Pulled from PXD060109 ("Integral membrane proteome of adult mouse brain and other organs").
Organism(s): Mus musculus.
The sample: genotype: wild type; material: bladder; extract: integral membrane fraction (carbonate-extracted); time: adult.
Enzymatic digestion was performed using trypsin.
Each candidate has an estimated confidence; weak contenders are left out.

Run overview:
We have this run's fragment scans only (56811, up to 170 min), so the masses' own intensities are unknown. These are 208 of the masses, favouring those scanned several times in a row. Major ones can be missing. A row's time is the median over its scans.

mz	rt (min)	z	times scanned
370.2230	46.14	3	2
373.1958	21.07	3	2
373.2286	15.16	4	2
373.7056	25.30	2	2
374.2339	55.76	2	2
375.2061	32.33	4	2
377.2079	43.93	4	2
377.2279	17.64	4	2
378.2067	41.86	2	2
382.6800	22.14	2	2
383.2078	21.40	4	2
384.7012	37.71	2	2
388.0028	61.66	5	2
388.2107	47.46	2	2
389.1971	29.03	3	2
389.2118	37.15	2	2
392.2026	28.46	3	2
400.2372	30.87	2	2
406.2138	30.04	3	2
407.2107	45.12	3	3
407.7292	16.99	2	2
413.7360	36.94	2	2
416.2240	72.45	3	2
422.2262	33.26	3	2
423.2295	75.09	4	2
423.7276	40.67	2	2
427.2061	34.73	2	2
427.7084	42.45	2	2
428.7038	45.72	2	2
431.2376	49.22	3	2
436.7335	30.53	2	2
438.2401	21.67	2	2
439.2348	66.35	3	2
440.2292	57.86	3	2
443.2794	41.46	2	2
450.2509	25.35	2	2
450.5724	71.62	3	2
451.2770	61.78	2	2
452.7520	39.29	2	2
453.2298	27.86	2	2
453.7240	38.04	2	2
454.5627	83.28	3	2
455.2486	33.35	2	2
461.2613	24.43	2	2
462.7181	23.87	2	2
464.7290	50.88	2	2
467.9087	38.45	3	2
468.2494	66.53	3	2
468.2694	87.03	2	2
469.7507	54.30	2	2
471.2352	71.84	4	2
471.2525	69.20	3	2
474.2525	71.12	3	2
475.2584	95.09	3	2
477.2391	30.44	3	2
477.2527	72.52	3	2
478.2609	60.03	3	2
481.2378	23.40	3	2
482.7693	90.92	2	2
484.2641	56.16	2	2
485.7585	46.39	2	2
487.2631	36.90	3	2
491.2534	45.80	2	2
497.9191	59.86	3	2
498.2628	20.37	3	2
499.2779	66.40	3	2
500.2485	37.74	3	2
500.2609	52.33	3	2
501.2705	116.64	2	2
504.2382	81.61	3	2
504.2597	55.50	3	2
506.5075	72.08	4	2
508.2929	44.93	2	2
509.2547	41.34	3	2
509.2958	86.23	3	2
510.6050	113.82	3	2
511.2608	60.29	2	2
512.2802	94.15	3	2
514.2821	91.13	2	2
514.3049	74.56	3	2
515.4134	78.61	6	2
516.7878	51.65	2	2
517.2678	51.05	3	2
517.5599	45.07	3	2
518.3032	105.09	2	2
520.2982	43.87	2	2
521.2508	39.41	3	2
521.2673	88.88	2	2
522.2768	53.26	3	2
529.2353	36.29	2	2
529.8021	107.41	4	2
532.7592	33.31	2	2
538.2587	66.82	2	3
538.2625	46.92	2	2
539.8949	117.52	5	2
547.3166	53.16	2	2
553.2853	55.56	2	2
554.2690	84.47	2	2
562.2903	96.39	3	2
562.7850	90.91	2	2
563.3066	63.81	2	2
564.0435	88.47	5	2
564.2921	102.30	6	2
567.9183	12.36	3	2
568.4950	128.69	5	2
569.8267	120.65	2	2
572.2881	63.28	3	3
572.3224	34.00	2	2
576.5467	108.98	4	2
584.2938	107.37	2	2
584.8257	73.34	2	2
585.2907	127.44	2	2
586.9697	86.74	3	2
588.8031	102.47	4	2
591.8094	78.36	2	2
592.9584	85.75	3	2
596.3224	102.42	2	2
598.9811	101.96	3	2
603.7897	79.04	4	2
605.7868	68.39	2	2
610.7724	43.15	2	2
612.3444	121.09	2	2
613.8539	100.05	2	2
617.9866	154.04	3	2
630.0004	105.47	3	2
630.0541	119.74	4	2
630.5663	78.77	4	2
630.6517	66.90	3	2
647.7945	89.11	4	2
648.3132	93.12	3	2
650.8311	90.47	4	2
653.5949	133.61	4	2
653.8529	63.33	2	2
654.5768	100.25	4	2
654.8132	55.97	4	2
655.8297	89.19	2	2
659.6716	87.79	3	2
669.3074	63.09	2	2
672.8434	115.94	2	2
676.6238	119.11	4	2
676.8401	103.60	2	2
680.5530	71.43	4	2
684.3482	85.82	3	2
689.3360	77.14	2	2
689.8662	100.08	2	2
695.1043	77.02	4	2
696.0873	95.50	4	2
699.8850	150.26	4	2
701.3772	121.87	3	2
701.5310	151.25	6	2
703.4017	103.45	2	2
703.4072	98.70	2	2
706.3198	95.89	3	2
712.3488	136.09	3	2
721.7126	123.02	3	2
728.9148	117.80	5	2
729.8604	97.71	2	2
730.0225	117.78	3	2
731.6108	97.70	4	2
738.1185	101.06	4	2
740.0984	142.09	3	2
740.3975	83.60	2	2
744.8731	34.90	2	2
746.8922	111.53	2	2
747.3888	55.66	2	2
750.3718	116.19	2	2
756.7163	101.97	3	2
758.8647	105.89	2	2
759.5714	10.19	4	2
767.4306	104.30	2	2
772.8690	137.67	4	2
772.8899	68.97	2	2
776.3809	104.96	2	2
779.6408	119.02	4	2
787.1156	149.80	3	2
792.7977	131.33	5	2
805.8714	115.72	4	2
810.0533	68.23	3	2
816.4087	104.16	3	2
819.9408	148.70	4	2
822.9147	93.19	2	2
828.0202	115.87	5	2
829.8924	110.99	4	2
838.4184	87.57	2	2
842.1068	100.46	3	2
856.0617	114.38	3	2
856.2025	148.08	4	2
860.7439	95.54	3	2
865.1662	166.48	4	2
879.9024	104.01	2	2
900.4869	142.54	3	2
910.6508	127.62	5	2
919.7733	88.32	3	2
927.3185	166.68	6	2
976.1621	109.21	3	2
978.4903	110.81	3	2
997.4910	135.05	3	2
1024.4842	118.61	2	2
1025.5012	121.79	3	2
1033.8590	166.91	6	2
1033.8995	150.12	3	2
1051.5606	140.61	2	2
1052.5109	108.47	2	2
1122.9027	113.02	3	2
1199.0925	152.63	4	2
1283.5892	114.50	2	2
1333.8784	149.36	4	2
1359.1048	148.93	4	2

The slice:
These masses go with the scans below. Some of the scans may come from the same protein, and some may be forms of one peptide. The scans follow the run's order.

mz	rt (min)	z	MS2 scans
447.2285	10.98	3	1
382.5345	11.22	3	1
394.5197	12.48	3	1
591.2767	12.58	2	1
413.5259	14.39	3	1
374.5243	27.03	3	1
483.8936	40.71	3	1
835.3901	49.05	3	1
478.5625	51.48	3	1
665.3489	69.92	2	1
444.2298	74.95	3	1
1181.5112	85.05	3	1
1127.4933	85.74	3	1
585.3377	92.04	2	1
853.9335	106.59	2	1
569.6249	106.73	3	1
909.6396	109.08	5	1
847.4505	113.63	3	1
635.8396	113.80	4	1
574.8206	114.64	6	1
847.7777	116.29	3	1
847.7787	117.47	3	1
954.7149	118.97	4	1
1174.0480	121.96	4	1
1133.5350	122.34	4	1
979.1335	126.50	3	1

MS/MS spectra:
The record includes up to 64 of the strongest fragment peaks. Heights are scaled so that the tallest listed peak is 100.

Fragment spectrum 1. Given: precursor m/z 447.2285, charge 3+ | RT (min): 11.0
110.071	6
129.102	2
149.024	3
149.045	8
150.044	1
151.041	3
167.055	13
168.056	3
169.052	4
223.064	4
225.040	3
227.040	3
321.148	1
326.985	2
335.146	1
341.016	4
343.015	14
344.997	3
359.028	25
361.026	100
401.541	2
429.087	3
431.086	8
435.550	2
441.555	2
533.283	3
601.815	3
Proposed peptide: HHAEH(cam)SVGRPR [25%]; or HHAE(cam)HSVGRPR [10%]
Same sequence; the site is what is uncertain.
Matched peaks, taking the likeliest candidate: y9++ 533.283; y10++ 601.815; y10+++ 401.541; b5++ 335.146; parent-NH3+++ 441.555; imm. H 110.071

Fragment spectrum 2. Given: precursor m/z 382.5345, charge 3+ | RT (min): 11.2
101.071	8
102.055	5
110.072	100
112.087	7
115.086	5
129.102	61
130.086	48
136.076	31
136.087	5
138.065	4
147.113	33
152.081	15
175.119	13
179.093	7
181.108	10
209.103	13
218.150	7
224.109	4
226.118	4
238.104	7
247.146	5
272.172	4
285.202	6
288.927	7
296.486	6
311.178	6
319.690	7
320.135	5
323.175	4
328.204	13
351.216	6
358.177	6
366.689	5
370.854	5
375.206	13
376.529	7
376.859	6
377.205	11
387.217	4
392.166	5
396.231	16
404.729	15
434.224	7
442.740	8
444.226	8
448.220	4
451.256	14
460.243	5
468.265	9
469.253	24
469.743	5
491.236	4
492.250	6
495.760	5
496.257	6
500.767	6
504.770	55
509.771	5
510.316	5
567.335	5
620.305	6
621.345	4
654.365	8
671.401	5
Proposed peptide: HAEHSVGRPR [99%]
Matched peaks: y1 175.119; y2 272.172; y6 671.401; y7++ 404.729; y8++ 469.253; y9++ 504.770; b2 209.103; b4++ 238.104; y4-NH3 468.265; y5-NH3 567.335; y6-NH3 654.365; y8-H2O++ 460.243; y9-H2O++ 495.760; y9-NH3++ 496.257; b3-H2O 320.135; a2 181.108; parent-H2O+++ 376.529; parent-NH3+++ 376.859; imm. E 102.055; imm. H 110.072; imm. R-NH3 112.087

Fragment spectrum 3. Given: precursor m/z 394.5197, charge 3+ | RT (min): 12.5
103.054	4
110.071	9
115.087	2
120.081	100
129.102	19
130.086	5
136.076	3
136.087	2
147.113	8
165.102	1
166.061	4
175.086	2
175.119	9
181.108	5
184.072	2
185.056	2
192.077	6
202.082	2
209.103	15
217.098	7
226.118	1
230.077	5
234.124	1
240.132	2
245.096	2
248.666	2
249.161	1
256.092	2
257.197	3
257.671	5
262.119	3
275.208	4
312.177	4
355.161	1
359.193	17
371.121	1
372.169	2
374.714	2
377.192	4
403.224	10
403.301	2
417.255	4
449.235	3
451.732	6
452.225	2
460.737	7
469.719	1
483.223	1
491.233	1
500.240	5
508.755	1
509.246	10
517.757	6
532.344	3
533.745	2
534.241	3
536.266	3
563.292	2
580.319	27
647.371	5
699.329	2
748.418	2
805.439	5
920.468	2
Proposed peptide: PQEQYSHHR [90%]
Matched peaks: y1 175.119; y2 312.177; y3 449.235; y4 536.266; y5 699.329; b2 226.118; b3 355.161; b4 483.223; y8-H2O++ 533.745; imm. H 110.071; imm. Y 136.076

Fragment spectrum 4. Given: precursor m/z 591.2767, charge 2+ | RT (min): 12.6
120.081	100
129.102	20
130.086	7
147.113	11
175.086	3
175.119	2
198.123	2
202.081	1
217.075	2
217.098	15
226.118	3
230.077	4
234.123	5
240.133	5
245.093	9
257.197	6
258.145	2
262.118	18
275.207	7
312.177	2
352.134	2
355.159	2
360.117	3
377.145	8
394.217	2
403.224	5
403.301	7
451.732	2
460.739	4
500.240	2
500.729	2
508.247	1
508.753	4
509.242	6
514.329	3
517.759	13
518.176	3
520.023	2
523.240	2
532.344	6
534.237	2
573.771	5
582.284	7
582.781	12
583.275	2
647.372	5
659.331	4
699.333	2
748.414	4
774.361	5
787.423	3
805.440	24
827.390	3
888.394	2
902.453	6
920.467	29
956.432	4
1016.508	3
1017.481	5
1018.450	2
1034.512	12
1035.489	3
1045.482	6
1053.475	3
The same neutral mass as scan 3, in a different charge state and at about the same time. Shared peaks include that scan's b2, b3, y1, y2 and y5.
Proposed peptide: PQEQYSHHR [90%]
Matched peaks: y1 175.119; y2 312.177; y5 699.333; y6 827.390; y7 956.432; b2 226.118; b3 355.159; y8-NH3++ 534.237; a2 198.123
Likely also present: FNDGTDEKKK, 2+, precursor 591.29. Ions: y1 147.113; b2 262.118; y2 275.207; b3 377.145; y3 403.301; y4 532.344; y5 647.372; y6 748.414; y7 805.440; y8 920.467; y9 1034.512

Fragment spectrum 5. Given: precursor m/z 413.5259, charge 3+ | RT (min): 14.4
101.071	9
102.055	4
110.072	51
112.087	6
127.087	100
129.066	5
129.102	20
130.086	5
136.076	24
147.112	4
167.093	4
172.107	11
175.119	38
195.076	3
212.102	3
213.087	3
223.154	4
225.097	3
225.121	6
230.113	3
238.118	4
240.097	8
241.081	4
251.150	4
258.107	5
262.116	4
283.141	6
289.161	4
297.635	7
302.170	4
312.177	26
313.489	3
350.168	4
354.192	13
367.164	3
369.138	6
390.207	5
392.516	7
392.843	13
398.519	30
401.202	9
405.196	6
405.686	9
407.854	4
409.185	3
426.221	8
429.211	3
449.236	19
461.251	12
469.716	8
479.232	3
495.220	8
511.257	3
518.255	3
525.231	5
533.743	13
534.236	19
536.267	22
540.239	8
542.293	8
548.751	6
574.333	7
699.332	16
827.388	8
Against scan 4, the neutral mass is about 57.02 Da heavier. Recurring here: scan 4's y1, y2, y5 and y6. Shifted by that mass: that scan's b2 to 283.141.
Proposed peptide: (cam)-PQEQYSHHR [75%]
Matched peaks: y1 175.119; y2 312.177; y3 449.236; y3++ 225.121; y4 536.267; y5 699.332; y5++ 350.168; y6 827.388; b2 283.141; b4 540.239; y4-H2O 518.255; y6-H2O++ 405.196; y6-NH3++ 405.686; y7-H2O++ 469.716; y8-H2O++ 533.743; y8-NH3++ 534.236; a1 127.087; parent-NH3+++ 407.854; internal SH 225.097; internal QE-CO 230.113; internal QE-H2O 240.097; internal QE 258.107; imm. Q 101.071; imm. E 102.055; imm. H 110.072; imm. R-NH3 112.087; imm. Y 136.076

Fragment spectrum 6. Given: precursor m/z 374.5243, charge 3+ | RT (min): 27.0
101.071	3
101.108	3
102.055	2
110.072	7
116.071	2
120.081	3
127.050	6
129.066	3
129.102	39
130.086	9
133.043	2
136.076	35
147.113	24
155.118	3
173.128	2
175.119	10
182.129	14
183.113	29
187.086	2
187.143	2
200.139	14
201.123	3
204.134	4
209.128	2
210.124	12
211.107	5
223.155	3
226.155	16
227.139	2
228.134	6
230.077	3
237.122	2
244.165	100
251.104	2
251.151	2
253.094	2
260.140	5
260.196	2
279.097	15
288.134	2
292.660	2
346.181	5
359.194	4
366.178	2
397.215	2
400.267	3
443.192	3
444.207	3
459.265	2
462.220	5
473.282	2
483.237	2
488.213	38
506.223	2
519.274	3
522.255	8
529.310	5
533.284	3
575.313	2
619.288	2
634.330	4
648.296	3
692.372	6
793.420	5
Proposed peptide: (cam)-VGDTYERPK [60%]; or VGD(cam)TYERPK [15%]
Same sequence; the site is what is uncertain.
Matched peaks, taking the likeliest candidate: y1 147.113; y2 244.165; y3 400.267; y4 529.310; y5 692.372; y6 793.420; y6++ 397.215; y8++ 483.237; y1-NH3 130.086; y2-H2O 226.155; y2-NH3 227.139; a1 129.102; imm. K 101.108; imm. E 102.055; imm. Y 136.076

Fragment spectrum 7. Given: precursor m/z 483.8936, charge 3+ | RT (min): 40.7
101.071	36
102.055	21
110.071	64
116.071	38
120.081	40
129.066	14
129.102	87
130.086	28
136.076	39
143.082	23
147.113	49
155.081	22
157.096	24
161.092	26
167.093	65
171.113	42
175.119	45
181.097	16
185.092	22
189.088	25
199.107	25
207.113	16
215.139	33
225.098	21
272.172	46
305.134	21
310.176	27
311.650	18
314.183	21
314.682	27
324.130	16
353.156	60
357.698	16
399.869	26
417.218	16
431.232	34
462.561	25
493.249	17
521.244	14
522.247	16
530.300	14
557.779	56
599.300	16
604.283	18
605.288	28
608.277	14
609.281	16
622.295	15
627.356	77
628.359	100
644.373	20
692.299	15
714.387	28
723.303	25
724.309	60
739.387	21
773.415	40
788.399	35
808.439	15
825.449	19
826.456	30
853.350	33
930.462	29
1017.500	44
Proposed peptide: STM(ox)PSSEGPHIYK [99%]
Matched peaks: y1 147.113; y2 310.176; y6 714.387; y6++ 357.698; y8 930.462; y9 1017.500; y10++ 557.779; b2 189.088; y1-H2O 129.102; y1-NH3 130.086; y11-H2O++ 622.295; a2 161.092; parent-CH4SO+++ 462.561; imm. E 102.055; imm. H 110.071; imm. Y 136.076
Likely also present: HSQPATPTPLQNR, 3+, precursor 482.92. Ions: y1 175.119; b2 225.098; b3 353.156; y3 417.218; b5 521.244; y4 530.300; y5 627.356

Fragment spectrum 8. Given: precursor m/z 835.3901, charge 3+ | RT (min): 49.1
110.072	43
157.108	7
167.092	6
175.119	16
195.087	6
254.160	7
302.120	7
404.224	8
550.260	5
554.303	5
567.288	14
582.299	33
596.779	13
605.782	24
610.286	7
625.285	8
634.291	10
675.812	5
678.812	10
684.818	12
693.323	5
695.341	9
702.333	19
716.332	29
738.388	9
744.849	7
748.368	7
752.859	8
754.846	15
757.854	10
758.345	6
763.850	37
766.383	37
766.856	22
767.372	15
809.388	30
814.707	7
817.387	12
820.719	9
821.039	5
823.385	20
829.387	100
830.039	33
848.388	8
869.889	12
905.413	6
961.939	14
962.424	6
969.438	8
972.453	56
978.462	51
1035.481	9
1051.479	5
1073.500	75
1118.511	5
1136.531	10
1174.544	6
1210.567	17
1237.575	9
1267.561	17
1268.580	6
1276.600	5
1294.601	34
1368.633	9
Proposed peptide: RPGAAEPSPDGTTGHTYNQYTQR [99%]
Matched peaks: y1 175.119; y3 404.224; y4 567.288; y5 695.341; y6 809.388; y7 972.453; y8 1073.500; y9 1210.567; y9++ 605.782; y10++ 634.291; y11 1368.633; y11++ 684.818; y13++ 763.850; y15++ 869.889; y17++ 961.939; b2 254.160; b6 582.299; b8 766.383; b10 978.462; b11 1035.481; b12 1136.531; b13 1237.575; b14 1294.601; b15++ 716.332; b16++ 766.856; b17++ 848.388; b18++ 905.413; b19++ 969.438; y1-H2O 157.108; y4-NH3 550.260; y9-H2O++ 596.779; y10-H2O++ 625.285; y11-H2O++ 675.812; y13-H2O++ 754.846; b8-H2O 748.368; b12-H2O 1118.511; b13-H2O++ 610.286; b14-H2O 1276.600; b16-H2O++ 757.854; b16-NH3++ 758.345; a6 554.303; a8 738.388; parent-H2O+++ 829.387; internal GH-CO 167.092; internal GH 195.087; imm. H 110.072

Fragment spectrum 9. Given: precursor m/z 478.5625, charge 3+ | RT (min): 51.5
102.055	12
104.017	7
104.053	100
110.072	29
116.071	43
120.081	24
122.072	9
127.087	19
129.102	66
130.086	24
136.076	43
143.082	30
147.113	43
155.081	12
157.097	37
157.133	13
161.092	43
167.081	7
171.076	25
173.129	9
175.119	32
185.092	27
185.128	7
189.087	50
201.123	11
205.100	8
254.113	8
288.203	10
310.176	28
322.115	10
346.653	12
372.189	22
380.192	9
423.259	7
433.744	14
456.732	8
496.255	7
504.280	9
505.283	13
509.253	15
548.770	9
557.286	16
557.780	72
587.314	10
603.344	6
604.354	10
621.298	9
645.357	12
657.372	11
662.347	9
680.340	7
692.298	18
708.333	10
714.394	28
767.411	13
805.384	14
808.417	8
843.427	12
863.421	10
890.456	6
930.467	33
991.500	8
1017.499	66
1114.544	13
Relative to scan 7, the neutral mass is about 15.99 Da lighter. The peaks in common include that scan's b2, y1, y2, y6, y8, y9 and y10++.
Proposed peptide: STMPSSEGPHIYK [99%]
Matched peaks: y1 147.113; y2 310.176; y3 423.259; y5 657.372; y6 714.394; y8 930.467; y9 1017.499; y9++ 509.253; y10 1114.544; y10++ 557.780; y10+++ 372.189; b2 189.087; y1-H2O 129.102; y1-NH3 130.086; y8-H2O++ 456.732; y10-H2O++ 548.770; b2-H2O 171.076; a2 161.092; internal GP-CO 127.087; internal GP 155.081; internal PS-CO 157.097; internal PS-H2O 167.081; internal PS 185.092; imm. E 102.055; imm. M 104.053; imm. H 110.072; imm. Y 136.076

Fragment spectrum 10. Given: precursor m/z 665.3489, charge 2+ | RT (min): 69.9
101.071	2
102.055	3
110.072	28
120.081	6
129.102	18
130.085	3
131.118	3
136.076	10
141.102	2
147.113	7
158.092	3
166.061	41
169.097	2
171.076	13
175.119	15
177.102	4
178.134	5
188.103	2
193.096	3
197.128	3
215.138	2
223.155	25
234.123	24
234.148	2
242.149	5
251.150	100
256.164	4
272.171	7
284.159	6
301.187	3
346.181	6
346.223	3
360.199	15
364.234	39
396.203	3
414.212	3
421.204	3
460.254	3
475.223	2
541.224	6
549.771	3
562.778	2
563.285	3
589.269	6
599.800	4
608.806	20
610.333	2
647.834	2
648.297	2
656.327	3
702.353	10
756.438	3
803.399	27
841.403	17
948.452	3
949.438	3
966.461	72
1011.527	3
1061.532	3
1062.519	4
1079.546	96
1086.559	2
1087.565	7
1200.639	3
Proposed peptide: IHLYTLNDNAR [99%]
Matched peaks: y1 175.119; y3 360.199; y4 475.223; y5 589.269; y6 702.353; y7 803.399; y8 966.461; y9 1079.546; y10++ 608.806; b2 251.150; b3 364.234; y1-NH3 158.092; y8-H2O 948.452; y8-NH3 949.438; y9-H2O 1061.532; y9-NH3 1062.519; y10-H2O++ 599.800; b3-H2O 346.223; b5-H2O 610.333; a2 223.155; internal TL-H2O 197.128; internal TL 215.138; internal HLY 414.212; imm. H 110.072; imm. Y 136.076

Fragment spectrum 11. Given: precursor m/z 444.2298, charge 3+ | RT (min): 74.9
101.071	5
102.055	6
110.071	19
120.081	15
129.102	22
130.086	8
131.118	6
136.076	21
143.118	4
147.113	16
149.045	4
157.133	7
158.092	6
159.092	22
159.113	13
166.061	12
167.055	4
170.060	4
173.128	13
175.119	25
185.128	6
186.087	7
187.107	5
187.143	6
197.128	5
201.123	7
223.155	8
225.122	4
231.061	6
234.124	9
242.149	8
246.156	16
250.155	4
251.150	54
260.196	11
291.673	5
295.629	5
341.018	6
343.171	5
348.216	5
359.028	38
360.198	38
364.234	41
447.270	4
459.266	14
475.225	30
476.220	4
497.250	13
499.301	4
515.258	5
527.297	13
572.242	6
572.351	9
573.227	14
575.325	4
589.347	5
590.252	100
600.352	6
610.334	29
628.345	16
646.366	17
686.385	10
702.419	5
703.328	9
Against scan 10, this peptide measures about 0.98 Da heavier. Shared peaks include scan 10's b2, b3, y1, y3 and y4. Shifted by that mass: scan 10's y5 to 590.252.
Proposed peptide: IHLYTLN(deam)DNAR [99%]
Matched peaks: y1 175.119; y2 246.156; y3 360.198; y4 475.225; y5 590.252; y5++ 295.629; b2 251.150; b3 364.234; b4 527.297; b5 628.345; y1-NH3 158.092; y3-NH3 343.171; y5-H2O 572.242; y5-NH3 573.227; b5-H2O 610.334; a2 223.155; a4 499.301; a5 600.352; internal NA 186.087; internal N(deam)D 231.061; internal HLYT 515.258; imm. H 110.071; imm. Y 136.076

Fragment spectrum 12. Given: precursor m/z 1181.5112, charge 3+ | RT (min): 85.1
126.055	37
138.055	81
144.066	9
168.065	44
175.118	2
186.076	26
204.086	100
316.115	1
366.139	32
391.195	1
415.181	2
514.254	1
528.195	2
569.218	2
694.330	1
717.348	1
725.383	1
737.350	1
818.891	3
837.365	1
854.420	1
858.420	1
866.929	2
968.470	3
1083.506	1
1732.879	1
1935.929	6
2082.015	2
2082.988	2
Proposed peptide: LDAPTNLQFVN(HexNAc5Hex4Fuc1)ETDR [90%]
Matched peaks: y1 175.118; y3 391.195; y12++ 717.348; b7 725.383; HexNAc fragment oxonium 138.055; HexNAc fragment oxonium 144.066; HexNAc-2H2O oxonium 168.065; HexNAc-H2O oxonium 186.076; HexNAc oxonium 204.086; HexHexNAc oxonium 366.139; Hex2HexNAc oxonium 528.195; Y0++ 866.929; Y1++ 968.470; Y0 1732.879; Y1 1935.929; Y1+Fuc 2082.015

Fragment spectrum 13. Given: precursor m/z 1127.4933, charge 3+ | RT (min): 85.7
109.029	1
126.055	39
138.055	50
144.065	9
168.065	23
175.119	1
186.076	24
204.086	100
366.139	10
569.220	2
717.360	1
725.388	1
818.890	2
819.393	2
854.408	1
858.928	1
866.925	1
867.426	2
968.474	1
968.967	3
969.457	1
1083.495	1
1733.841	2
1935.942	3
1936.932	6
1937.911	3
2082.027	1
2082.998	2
Proposed peptide: LDAPTNLQFVNETDR, glycosylated (about 1648 Da of glycan, composition uncertain) [90%]
Matched peaks: y1 175.119; y12++ 717.360; b7 725.388; HexNAc fragment oxonium 138.055; HexNAc fragment oxonium 144.065; HexNAc-2H2O oxonium 168.065; HexNAc-H2O oxonium 186.076; HexNAc oxonium 204.086; HexHexNAc oxonium 366.139; Y0++ 866.925; Y1++ 968.474; Y1 1935.942; Y1+Fuc 2082.027; Y0++ iso1 867.426; Y1 iso1 1936.932

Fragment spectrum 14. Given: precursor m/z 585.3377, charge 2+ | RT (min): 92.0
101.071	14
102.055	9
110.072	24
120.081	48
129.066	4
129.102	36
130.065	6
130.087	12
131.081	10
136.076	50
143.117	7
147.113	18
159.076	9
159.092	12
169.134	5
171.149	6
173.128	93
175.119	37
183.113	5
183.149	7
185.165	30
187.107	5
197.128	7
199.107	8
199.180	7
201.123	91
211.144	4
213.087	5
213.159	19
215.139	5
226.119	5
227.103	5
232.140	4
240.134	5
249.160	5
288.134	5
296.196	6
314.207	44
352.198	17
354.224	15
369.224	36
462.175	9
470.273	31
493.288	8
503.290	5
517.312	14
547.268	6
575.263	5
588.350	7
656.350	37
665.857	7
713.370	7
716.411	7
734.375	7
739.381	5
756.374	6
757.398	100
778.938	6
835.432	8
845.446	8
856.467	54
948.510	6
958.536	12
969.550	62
Proposed peptide: TVLVTWTPPR [99%]
Matched peaks: y1 175.119; y3 369.224; y4 470.273; y5 656.350; y6 757.398; y7 856.467; y8 969.550; b2 201.123; b3 314.207; y3-NH3 352.198; y6-H2O 739.381; b2-H2O 183.113; b3-H2O 296.196; a2 173.128; internal VL-CO 185.165; internal TP 199.107; internal VL 213.159; internal TW 288.134; imm. W 159.092

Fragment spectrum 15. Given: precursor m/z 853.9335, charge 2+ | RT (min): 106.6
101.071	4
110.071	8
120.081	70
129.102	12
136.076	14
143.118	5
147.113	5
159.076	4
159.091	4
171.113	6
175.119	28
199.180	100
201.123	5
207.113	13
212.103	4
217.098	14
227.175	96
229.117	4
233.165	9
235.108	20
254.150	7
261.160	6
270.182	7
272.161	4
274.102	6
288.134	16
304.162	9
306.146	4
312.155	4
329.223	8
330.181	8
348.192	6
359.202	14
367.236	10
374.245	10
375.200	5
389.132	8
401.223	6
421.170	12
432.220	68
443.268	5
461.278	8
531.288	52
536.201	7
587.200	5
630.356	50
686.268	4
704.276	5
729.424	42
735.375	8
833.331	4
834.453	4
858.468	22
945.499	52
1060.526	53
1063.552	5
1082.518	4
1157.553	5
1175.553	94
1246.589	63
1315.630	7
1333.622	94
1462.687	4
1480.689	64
Proposed peptide: LLFSADDSEVVVGAER [99%]
Matched peaks: y1 175.119; y2 304.162; y3 375.200; y4 432.220; y5 531.288; y6 630.356; y7 729.424; y8 858.468; y9 945.499; y10 1060.526; y11 1175.553; y12 1246.589; y13 1333.622; y14 1480.689; b2 227.175; b3 374.245; b4 461.278; y11-H2O 1157.553; y14-H2O 1462.687; b4-H2O 443.268; a2 199.180; internal SA 159.076; internal EV-CO 201.123; internal FS-CO 207.113; internal FS-H2O 217.098; internal EV 229.117; internal LF-CO 233.165; internal FS 235.108; internal LF 261.160; internal SAD 274.102; internal FSA-H2O 288.134; internal FSA 306.146; internal LFS-H2O 330.181; internal LFS 348.192; internal SADD 389.132; internal FSAD 421.170; imm. F 120.081

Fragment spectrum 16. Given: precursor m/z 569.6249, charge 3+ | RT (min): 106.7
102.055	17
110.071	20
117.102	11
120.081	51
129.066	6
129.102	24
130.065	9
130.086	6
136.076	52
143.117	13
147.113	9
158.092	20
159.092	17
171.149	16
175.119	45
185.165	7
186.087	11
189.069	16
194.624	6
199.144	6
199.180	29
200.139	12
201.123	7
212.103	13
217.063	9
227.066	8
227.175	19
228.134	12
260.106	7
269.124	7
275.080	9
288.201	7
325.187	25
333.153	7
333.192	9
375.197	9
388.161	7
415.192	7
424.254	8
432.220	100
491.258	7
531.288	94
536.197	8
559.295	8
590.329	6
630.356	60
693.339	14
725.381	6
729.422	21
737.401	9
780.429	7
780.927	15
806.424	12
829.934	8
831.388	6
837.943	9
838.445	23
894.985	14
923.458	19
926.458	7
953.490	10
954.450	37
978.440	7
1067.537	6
The same neutral mass as scan 15, in a different charge state and at about the same time. Recurring here: that scan's b2, y1, y3, y4, y5, y6 and y7.
Proposed peptide: LLFSADDSEVVVGAER [90%]
Matched peaks: y1 175.119; y3 375.197; y4 432.220; y5 531.288; y6 630.356; y7 729.422; b2 227.175; b9 978.440; y1-NH3 158.092; y4-NH3 415.192; b8-H2O 831.388; a2 199.180; internal GA 129.066; internal VV-CO 171.149; internal VV 199.144; internal VGA 228.134; imm. E 102.055; imm. F 120.081

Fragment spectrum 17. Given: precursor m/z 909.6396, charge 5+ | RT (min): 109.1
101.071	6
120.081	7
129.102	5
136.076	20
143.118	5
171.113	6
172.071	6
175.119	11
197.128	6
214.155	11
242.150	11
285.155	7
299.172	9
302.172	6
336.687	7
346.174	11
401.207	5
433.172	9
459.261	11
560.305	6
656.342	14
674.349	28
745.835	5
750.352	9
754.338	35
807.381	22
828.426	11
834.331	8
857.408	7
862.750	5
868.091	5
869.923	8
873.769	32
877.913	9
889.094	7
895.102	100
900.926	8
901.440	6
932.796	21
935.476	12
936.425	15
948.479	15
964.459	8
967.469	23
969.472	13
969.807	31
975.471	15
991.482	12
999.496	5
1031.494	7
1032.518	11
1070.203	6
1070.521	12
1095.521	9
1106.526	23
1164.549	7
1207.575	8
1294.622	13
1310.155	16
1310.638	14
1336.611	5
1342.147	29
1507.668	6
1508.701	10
Proposed peptide: TPFITNPGYDTENGIQLPGTTHQQPSVGQQM(ox)IFEEHGFRR [98%]
Matched peaks: y1 175.119; y5++ 336.687; y6++ 401.207; y16++ 967.469; y17++ 1031.494; y18++ 1095.521; y22+++ 862.750; y23++ 1342.147; y23+++ 895.102; y24+++ 932.796; y25+++ 975.471; y28+++ 1070.203; b3 346.174; b4 459.261; b5 560.305; b6 674.349; b8 828.426; b9 991.482; b10 1106.526; b11 1207.575; b12 1336.611; b14 1507.668; y16-CH4SO++ 935.476; y17-CH4SO++ 999.496; b6-H2O 656.342; a2 171.113; internal NG 172.071; internal IQ-CO 214.155; internal IQ 242.150; internal NGI 285.155; internal GIQ 299.172; internal PGYD 433.172; imm. Q 101.071; imm. F 120.081; imm. Y 136.076

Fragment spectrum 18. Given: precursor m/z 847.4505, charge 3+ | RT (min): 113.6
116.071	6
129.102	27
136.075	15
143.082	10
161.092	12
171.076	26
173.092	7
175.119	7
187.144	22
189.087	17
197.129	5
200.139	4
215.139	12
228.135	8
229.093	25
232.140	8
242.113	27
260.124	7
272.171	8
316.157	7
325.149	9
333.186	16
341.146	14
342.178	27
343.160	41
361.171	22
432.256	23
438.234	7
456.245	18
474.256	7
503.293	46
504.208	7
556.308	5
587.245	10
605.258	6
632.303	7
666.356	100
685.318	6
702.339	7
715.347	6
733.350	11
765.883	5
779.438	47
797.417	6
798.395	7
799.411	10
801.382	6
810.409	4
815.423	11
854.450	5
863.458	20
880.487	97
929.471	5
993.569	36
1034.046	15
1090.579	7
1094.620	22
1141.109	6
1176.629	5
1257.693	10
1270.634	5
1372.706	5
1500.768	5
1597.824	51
Proposed peptide: STATINNIKPGADYTITLYAVTGR [99%]
Matched peaks: y1 175.119; y2 232.140; y3 333.186; y4 432.256; y5 503.293; y6 666.356; y7 779.438; y8 880.487; y9 993.569; y10 1094.620; y11 1257.693; y12 1372.706; y14 1500.768; y15 1597.824; y15++ 799.411; y16++ 863.458; y19++ 1034.046; y20++ 1090.579; y21++ 1141.109; y22++ 1176.629; b2 189.087; b3 260.124; b4 361.171; b5 474.256; b7 702.339; b8 815.423; y3-NH3 316.157; y16-H2O++ 854.450; b2-H2O 171.076; b3-H2O 242.113; b4-H2O 343.160; b5-H2O 456.245; b7-NH3 685.318; b8-H2O 797.417; b8-NH3 798.395; b14-NH3++ 715.347; a2 161.092; internal TA 173.092; internal TI-CO 187.144; internal TI-H2O 197.129; internal IN-CO 200.139; internal TI 215.139; internal IN 228.135; internal NN 229.093; internal PGAD 341.146; internal INN 342.178; internal PGADY 504.208; internal PGADYT 605.258; imm. Y 136.075

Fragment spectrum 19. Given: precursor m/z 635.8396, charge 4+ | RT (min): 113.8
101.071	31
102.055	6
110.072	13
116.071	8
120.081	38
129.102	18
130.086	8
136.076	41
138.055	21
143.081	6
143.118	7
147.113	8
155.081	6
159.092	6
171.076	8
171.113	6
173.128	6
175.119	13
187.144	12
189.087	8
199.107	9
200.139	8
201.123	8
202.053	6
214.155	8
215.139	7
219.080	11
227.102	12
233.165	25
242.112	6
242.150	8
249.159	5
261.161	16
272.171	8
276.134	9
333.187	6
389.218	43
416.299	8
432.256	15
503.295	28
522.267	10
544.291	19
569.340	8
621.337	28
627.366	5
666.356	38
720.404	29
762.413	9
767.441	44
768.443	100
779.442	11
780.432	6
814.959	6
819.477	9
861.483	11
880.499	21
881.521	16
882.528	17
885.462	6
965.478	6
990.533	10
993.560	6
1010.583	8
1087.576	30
The same neutral mass as scan 18, at another charge and at about the same time. Recurring here: that scan's y1, y3, y4, y5, y6, y7, y8 and y9.
Proposed peptide: STATINNIKPGADYTITLYAVTGR [90%]
Matched peaks: y1 175.119; y3 333.187; y4 432.256; y5 503.295; y6 666.356; y7 779.442; y8 880.499; y9 993.560; b2 189.087; y7-NH3 762.413; b2-H2O 171.076; b3-H2O 242.112; imm. Y 136.076

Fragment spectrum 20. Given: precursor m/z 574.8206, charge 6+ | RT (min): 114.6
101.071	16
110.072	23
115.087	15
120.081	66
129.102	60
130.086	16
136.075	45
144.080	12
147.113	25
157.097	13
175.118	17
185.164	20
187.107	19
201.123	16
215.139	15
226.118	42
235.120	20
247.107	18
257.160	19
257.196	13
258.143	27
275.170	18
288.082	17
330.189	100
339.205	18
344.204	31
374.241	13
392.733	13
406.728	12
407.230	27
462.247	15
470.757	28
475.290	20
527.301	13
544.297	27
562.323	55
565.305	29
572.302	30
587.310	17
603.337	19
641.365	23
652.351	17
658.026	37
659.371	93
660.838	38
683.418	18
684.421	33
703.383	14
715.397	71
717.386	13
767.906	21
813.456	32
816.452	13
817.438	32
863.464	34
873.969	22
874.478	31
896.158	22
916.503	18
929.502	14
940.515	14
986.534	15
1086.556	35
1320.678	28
Proposed peptide: KKTDELPQLVTLPHPNLHGPEILDVPSTVQK [90%]
Matched peaks: y1 147.113; y2 275.170; y3 374.241; y4 475.290; y5 562.323; y6 659.371; y6++ 330.189; y9 986.534; y16++ 873.969; b2 257.196; b2++ 129.102; b6 715.397; b7++ 406.728; b8 940.515; b8++ 470.757; b9++ 527.301; b24+++ 896.158; y1-NH3 130.086; y2-H2O 257.160; y2-NH3 258.143; y6-H2O 641.365; b8-NH3++ 462.247; internal VT 201.123; internal TL 215.139; internal PQ 226.118; internal PH 235.120; internal LPQ 339.205; imm. Q 101.071; imm. H 110.072

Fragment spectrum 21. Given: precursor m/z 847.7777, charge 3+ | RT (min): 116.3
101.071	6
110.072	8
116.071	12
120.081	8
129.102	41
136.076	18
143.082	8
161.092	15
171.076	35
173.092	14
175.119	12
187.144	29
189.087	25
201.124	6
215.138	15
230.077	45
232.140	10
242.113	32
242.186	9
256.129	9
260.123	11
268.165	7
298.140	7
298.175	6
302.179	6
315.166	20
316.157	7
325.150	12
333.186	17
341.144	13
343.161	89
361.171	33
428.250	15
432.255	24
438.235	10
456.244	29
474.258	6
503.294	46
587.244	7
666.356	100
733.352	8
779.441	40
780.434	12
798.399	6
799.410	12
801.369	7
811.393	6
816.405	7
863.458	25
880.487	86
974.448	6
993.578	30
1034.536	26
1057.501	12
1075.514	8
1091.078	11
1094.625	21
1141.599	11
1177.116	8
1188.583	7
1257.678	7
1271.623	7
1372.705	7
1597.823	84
Against scan 18, the neutral mass is about 0.98 Da heavier. Recurring here: that scan's y8, y9, y10, y11, y12, y15, y15++ and y16++. Moved by the same mass, divided by the ion's charge: that scan's b8 to 816.405, y19++ to 1034.536, y20++ to 1091.078, y21++ to 1141.599, y22++ to 1177.116.
Proposed peptide: STATINN(deam)IKPGADYTITLYAVTGR [55%]; or STATIN(deam)NIKPGADYTITLYAVTGR [45%]
Same sequence; the site is what is uncertain.
Matched peaks, taking the likeliest candidate: y1 175.119; y2 232.140; y3 333.186; y4 432.255; y5 503.294; y6 666.356; y7 779.441; y8 880.487; y9 993.578; y10 1094.625; y11 1257.678; y12 1372.705; y15 1597.823; y15++ 799.410; y16++ 863.458; y19++ 1034.536; y20++ 1091.078; y21++ 1141.599; y22++ 1177.116; b2 189.087; b3 260.123; b4 361.171; b5 474.258; b8 816.405; y3-NH3 316.157; b2-H2O 171.076; b3-H2O 242.113; b4-H2O 343.161; b5-H2O 456.244; b8-H2O 798.399; a2 161.092; internal TA 173.092; internal TI-CO 187.144; internal VT 201.124; internal TI 215.138; internal NN(deam) 230.077; internal IK 242.186; internal PGAD 341.144; imm. Y 136.076

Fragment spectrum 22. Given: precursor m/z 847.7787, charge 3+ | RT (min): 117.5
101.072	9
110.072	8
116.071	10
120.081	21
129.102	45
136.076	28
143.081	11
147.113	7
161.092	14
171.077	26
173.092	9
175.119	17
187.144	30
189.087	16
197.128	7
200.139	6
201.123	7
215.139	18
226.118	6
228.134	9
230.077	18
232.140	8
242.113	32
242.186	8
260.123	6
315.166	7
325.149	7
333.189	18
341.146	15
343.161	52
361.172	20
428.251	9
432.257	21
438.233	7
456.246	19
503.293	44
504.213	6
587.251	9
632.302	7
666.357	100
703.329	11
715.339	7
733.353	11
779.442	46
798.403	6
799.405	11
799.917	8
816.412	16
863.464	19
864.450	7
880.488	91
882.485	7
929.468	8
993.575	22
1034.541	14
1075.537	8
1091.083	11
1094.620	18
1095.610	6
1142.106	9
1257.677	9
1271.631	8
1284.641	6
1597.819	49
Compared with scan 18, this peptide measures about 0.98 Da heavier. Shared peaks include that scan's y6, y7, y8, y9, y10, y11, y15 and y16++. Shifted by that mass, divided by the ion's charge: scan 18's b7 to 703.329, b8 to 816.412, y19++ to 1034.541, y20++ to 1091.083.
Proposed peptide: STATINN(deam)IKPGADYTITLYAVTGR [60%]; or STATIN(deam)NIKPGADYTITLYAVTGR [40%]
Same sequence; the site is what is uncertain.
Matched peaks, taking the likeliest candidate: y1 175.119; y2 232.140; y3 333.189; y4 432.257; y5 503.293; y6 666.357; y7 779.442; y8 880.488; y9 993.575; y10 1094.620; y11 1257.677; y15 1597.819; y16++ 863.464; y19++ 1034.541; y20++ 1091.083; b2 189.087; b3 260.123; b4 361.172; b7 703.329; b8 816.412; b13 1284.641; b2-H2O 171.077; b3-H2O 242.113; b4-H2O 343.161; b5-H2O 456.246; b8-H2O 798.403; a2 161.092; internal TA 173.092; internal TI-CO 187.144; internal TI-H2O 197.128; internal IN-CO 200.139; internal VT 201.123; internal TI 215.139; internal PGA 226.118; internal IN 228.134; internal NN(deam) 230.077; internal IK 242.186; internal PGAD 341.146; internal PGADY 504.213; imm. Y 136.076

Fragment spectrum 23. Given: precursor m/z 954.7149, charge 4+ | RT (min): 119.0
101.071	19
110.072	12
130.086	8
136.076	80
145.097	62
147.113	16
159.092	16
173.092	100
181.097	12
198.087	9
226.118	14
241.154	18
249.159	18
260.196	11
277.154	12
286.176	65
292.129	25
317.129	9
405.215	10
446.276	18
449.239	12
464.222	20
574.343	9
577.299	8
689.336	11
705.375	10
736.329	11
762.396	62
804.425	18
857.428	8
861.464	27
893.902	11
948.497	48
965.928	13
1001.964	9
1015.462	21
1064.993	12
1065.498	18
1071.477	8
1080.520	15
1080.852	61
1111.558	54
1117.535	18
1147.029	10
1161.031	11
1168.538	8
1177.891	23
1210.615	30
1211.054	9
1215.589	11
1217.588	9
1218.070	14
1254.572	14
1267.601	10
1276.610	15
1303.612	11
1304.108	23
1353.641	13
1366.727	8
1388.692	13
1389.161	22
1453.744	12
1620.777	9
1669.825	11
Proposed peptide: TAIYQPQTHPQPAPYGHC(cam)VTDSGVVYSVGMQWLK [99%]
Matched peaks: y1 147.113; y2 260.196; y3 446.276; y5 705.375; y6 762.396; y7 861.464; y8 948.497; y9 1111.558; y12 1366.727; y13 1453.744; y15 1669.825; y18+++ 689.336; y29+++ 1080.520; b2 173.092; b3 286.176; b4 449.239; b5 577.299; b24++ 1303.612; y1-NH3 130.086; y23-NH3++ 1267.601; b18-H2O++ 1015.462; b19-H2O++ 1064.993; b19-NH3++ 1065.498; a2 145.097; internal QP 226.118; internal IY-CO 249.159; internal IY 277.154; internal YQ 292.129; internal GMQ 317.129; internal IYQ 405.215; internal PQTH 464.222; imm. Q 101.071; imm. H 110.072; imm. Y 136.076; imm. W 159.092; b24++ iso1 1304.108

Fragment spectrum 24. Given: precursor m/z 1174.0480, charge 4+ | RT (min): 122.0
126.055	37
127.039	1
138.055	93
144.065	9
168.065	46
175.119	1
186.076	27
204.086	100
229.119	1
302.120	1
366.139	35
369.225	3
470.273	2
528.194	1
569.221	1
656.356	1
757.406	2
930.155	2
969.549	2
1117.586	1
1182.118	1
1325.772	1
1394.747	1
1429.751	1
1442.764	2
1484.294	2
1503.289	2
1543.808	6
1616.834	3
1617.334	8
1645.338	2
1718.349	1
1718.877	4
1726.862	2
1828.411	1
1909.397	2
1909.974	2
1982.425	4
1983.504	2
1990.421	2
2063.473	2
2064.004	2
Proposed peptide: LDAPTNLQFVN(HexNAc5Hex4Fuc1)ETDRTVLVTWTPPR [90%]
Matched peaks: y1 175.119; y3 369.225; y4 470.273; y5 656.356; y6 757.406; y8 969.549; y11 1325.772; b2 229.119; HexNAc fragment oxonium 138.055; HexNAc fragment oxonium 144.065; HexNAc-2H2O oxonium 168.065; HexNAc-H2O oxonium 186.076; HexNAc oxonium 204.086; HexHexNAc oxonium 366.139; Hex2HexNAc oxonium 528.194; Y1++ 1543.808; Y1+Fuc++ 1616.834; Y2++ 1645.338; Y2+Fuc++ 1718.349; Y1+Fuc++ iso1 1617.334

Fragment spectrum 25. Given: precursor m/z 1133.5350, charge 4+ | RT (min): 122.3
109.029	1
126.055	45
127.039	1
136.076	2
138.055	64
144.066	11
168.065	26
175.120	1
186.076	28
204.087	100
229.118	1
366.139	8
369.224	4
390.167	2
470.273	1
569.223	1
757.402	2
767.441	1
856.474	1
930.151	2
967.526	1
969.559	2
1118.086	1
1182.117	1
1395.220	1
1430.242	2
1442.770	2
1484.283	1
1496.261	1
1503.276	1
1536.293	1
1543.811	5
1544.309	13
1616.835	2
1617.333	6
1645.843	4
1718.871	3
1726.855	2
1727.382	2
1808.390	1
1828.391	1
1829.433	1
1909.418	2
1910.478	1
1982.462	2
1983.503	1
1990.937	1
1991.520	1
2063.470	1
Proposed peptide: LDAPTNLQFVN(HexNAc5Hex3Fuc1)ETDRTVLVTWTPPR [90%]
Matched peaks: y1 175.120; y3 369.224; y4 470.273; y6 757.402; y7 856.474; y8 969.559; b2 229.118; HexNAc fragment oxonium 138.055; HexNAc fragment oxonium 144.066; HexNAc-2H2O oxonium 168.065; HexNAc-H2O oxonium 186.076; HexNAc oxonium 204.087; HexHexNAc oxonium 366.139; Y1++ 1543.811; Y1+Fuc++ 1616.835; Y1++ iso1 1544.309; Y1+Fuc++ iso1 1617.333

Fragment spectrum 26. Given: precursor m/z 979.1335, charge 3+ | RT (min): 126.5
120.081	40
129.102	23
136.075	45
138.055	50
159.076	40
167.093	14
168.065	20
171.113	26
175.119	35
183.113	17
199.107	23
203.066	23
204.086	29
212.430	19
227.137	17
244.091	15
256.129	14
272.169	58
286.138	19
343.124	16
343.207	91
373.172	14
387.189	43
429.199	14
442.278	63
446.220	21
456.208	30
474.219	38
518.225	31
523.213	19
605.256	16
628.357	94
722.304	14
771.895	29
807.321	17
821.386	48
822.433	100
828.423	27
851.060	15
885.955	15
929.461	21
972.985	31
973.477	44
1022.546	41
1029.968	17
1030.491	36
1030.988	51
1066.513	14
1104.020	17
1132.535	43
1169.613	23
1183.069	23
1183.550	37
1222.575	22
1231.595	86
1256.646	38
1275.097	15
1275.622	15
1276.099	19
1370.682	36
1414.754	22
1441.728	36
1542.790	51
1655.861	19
Proposed peptide: TGLDSPTGFDSSDITANSFTVH(cam)WVAPR [90%]
Matched peaks: y1 175.119; y2 272.169; y3 343.207; y4 442.278; y5 628.357; y6 822.433; y8 1022.546; y9 1169.613; y10 1256.646; y11 1370.682; y12 1441.728; y13 1542.790; y13++ 771.895; y14 1655.861; y14++ 828.423; y15++ 885.955; y16++ 929.461; y17++ 972.985; y18++ 1030.491; y19++ 1104.020; y20++ 1132.535; y21++ 1183.069; y22++ 1231.595; y23++ 1275.097; b2 159.076; b4 387.189; b5 474.219; y22-H2O++ 1222.575; b5-H2O 456.208; a5 446.220; parent-NH3+++ 973.477; internal GL 171.113; internal PT 199.107; internal DS 203.066; internal PTG 256.129; internal GLD 286.138; internal GLDS 373.172; internal PTGFD 518.225; internal PTGFDS 605.256; imm. F 120.081; y18++ iso1 1030.988

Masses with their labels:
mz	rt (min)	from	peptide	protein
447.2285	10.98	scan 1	HHAEH(cam)SVGRPR (only a guess)	Fn1, if the peptide is right
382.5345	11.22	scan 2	HAEHSVGRPR	Fn1
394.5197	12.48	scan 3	PQEQYSHHR	Sgcd
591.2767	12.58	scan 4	PQEQYSHHR	Sgcd
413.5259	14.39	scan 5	(cam)-PQEQYSHHR (uncertain)	Sgcd, if the peptide is right
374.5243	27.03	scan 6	(cam)-VGDTYERPK (uncertain)	Fn1, if the peptide is right
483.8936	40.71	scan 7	STM(ox)PSSEGPHIYK	Sgcd
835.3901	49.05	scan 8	RPGAAEPSPDGTTGHTYNQYTQR	Fn1
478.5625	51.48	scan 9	STMPSSEGPHIYK	Sgcd
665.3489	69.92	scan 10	IHLYTLNDNAR	Fn1
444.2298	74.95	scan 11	IHLYTLN(deam)DNAR	Fn1
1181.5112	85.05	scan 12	LDAPTNLQFVN(HexNAc5Hex4Fuc1)ETDR	Fn1
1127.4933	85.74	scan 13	LDAPTNLQFVNETDR carrying about 1648 Da of N-glycan of unsettled composition	Fn1
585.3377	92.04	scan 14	TVLVTWTPPR	Fn1
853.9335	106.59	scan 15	LLFSADDSEVVVGAER	Sgcd
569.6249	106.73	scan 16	LLFSADDSEVVVGAER	Sgcd
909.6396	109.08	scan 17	TPFITNPGYDTENGIQLPGTTHQQPSVGQQM(ox)IFEEHGFRR	Fn1
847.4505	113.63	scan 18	STATINNIKPGADYTITLYAVTGR	Fn1
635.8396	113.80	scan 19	STATINNIKPGADYTITLYAVTGR	Fn1
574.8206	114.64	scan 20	KKTDELPQLVTLPHPNLHGPEILDVPSTVQK	Fn1
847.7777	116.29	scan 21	STATINN(deam)IKPGADYTITLYAVTGR (site uncertain)	Fn1
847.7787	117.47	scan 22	STATINN(deam)IKPGADYTITLYAVTGR (site uncertain)	Fn1
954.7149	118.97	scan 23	TAIYQPQTHPQPAPYGHC(cam)VTDSGVVYSVGMQWLK	Fn1
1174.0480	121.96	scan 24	LDAPTNLQFVN(HexNAc5Hex4Fuc1)ETDRTVLVTWTPPR	Fn1
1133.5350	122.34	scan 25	LDAPTNLQFVN(HexNAc5Hex3Fuc1)ETDRTVLVTWTPPR	Fn1
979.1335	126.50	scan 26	TGLDSPTGFDSSDITANSFTVH(cam)WVAPR	Fn1

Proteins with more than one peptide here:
- Scans 2, 8, 10, 11, 12, 13, 14, 17, 18, 19, 20, 21, 22, 23, 24, 25 and 26: 11 peptides of Fibronectin (Fn1, P11276). These scans cover residues 291-324, 996-1020, 1446-1472, 1483-1492, 1591-1614, 1971-1981, 2079-2149 and 2425-2447 of its 2477 residues. Scans 1 and 6 may belong here too.
- Scans 3, 4, 7, 9, 15 and 16: 3 peptides of Delta-sarcoglycan (Sgcd, P82347). These scans cover residues 2-23 and 147-162 of its 289 residues. Scan 5 may belong here too.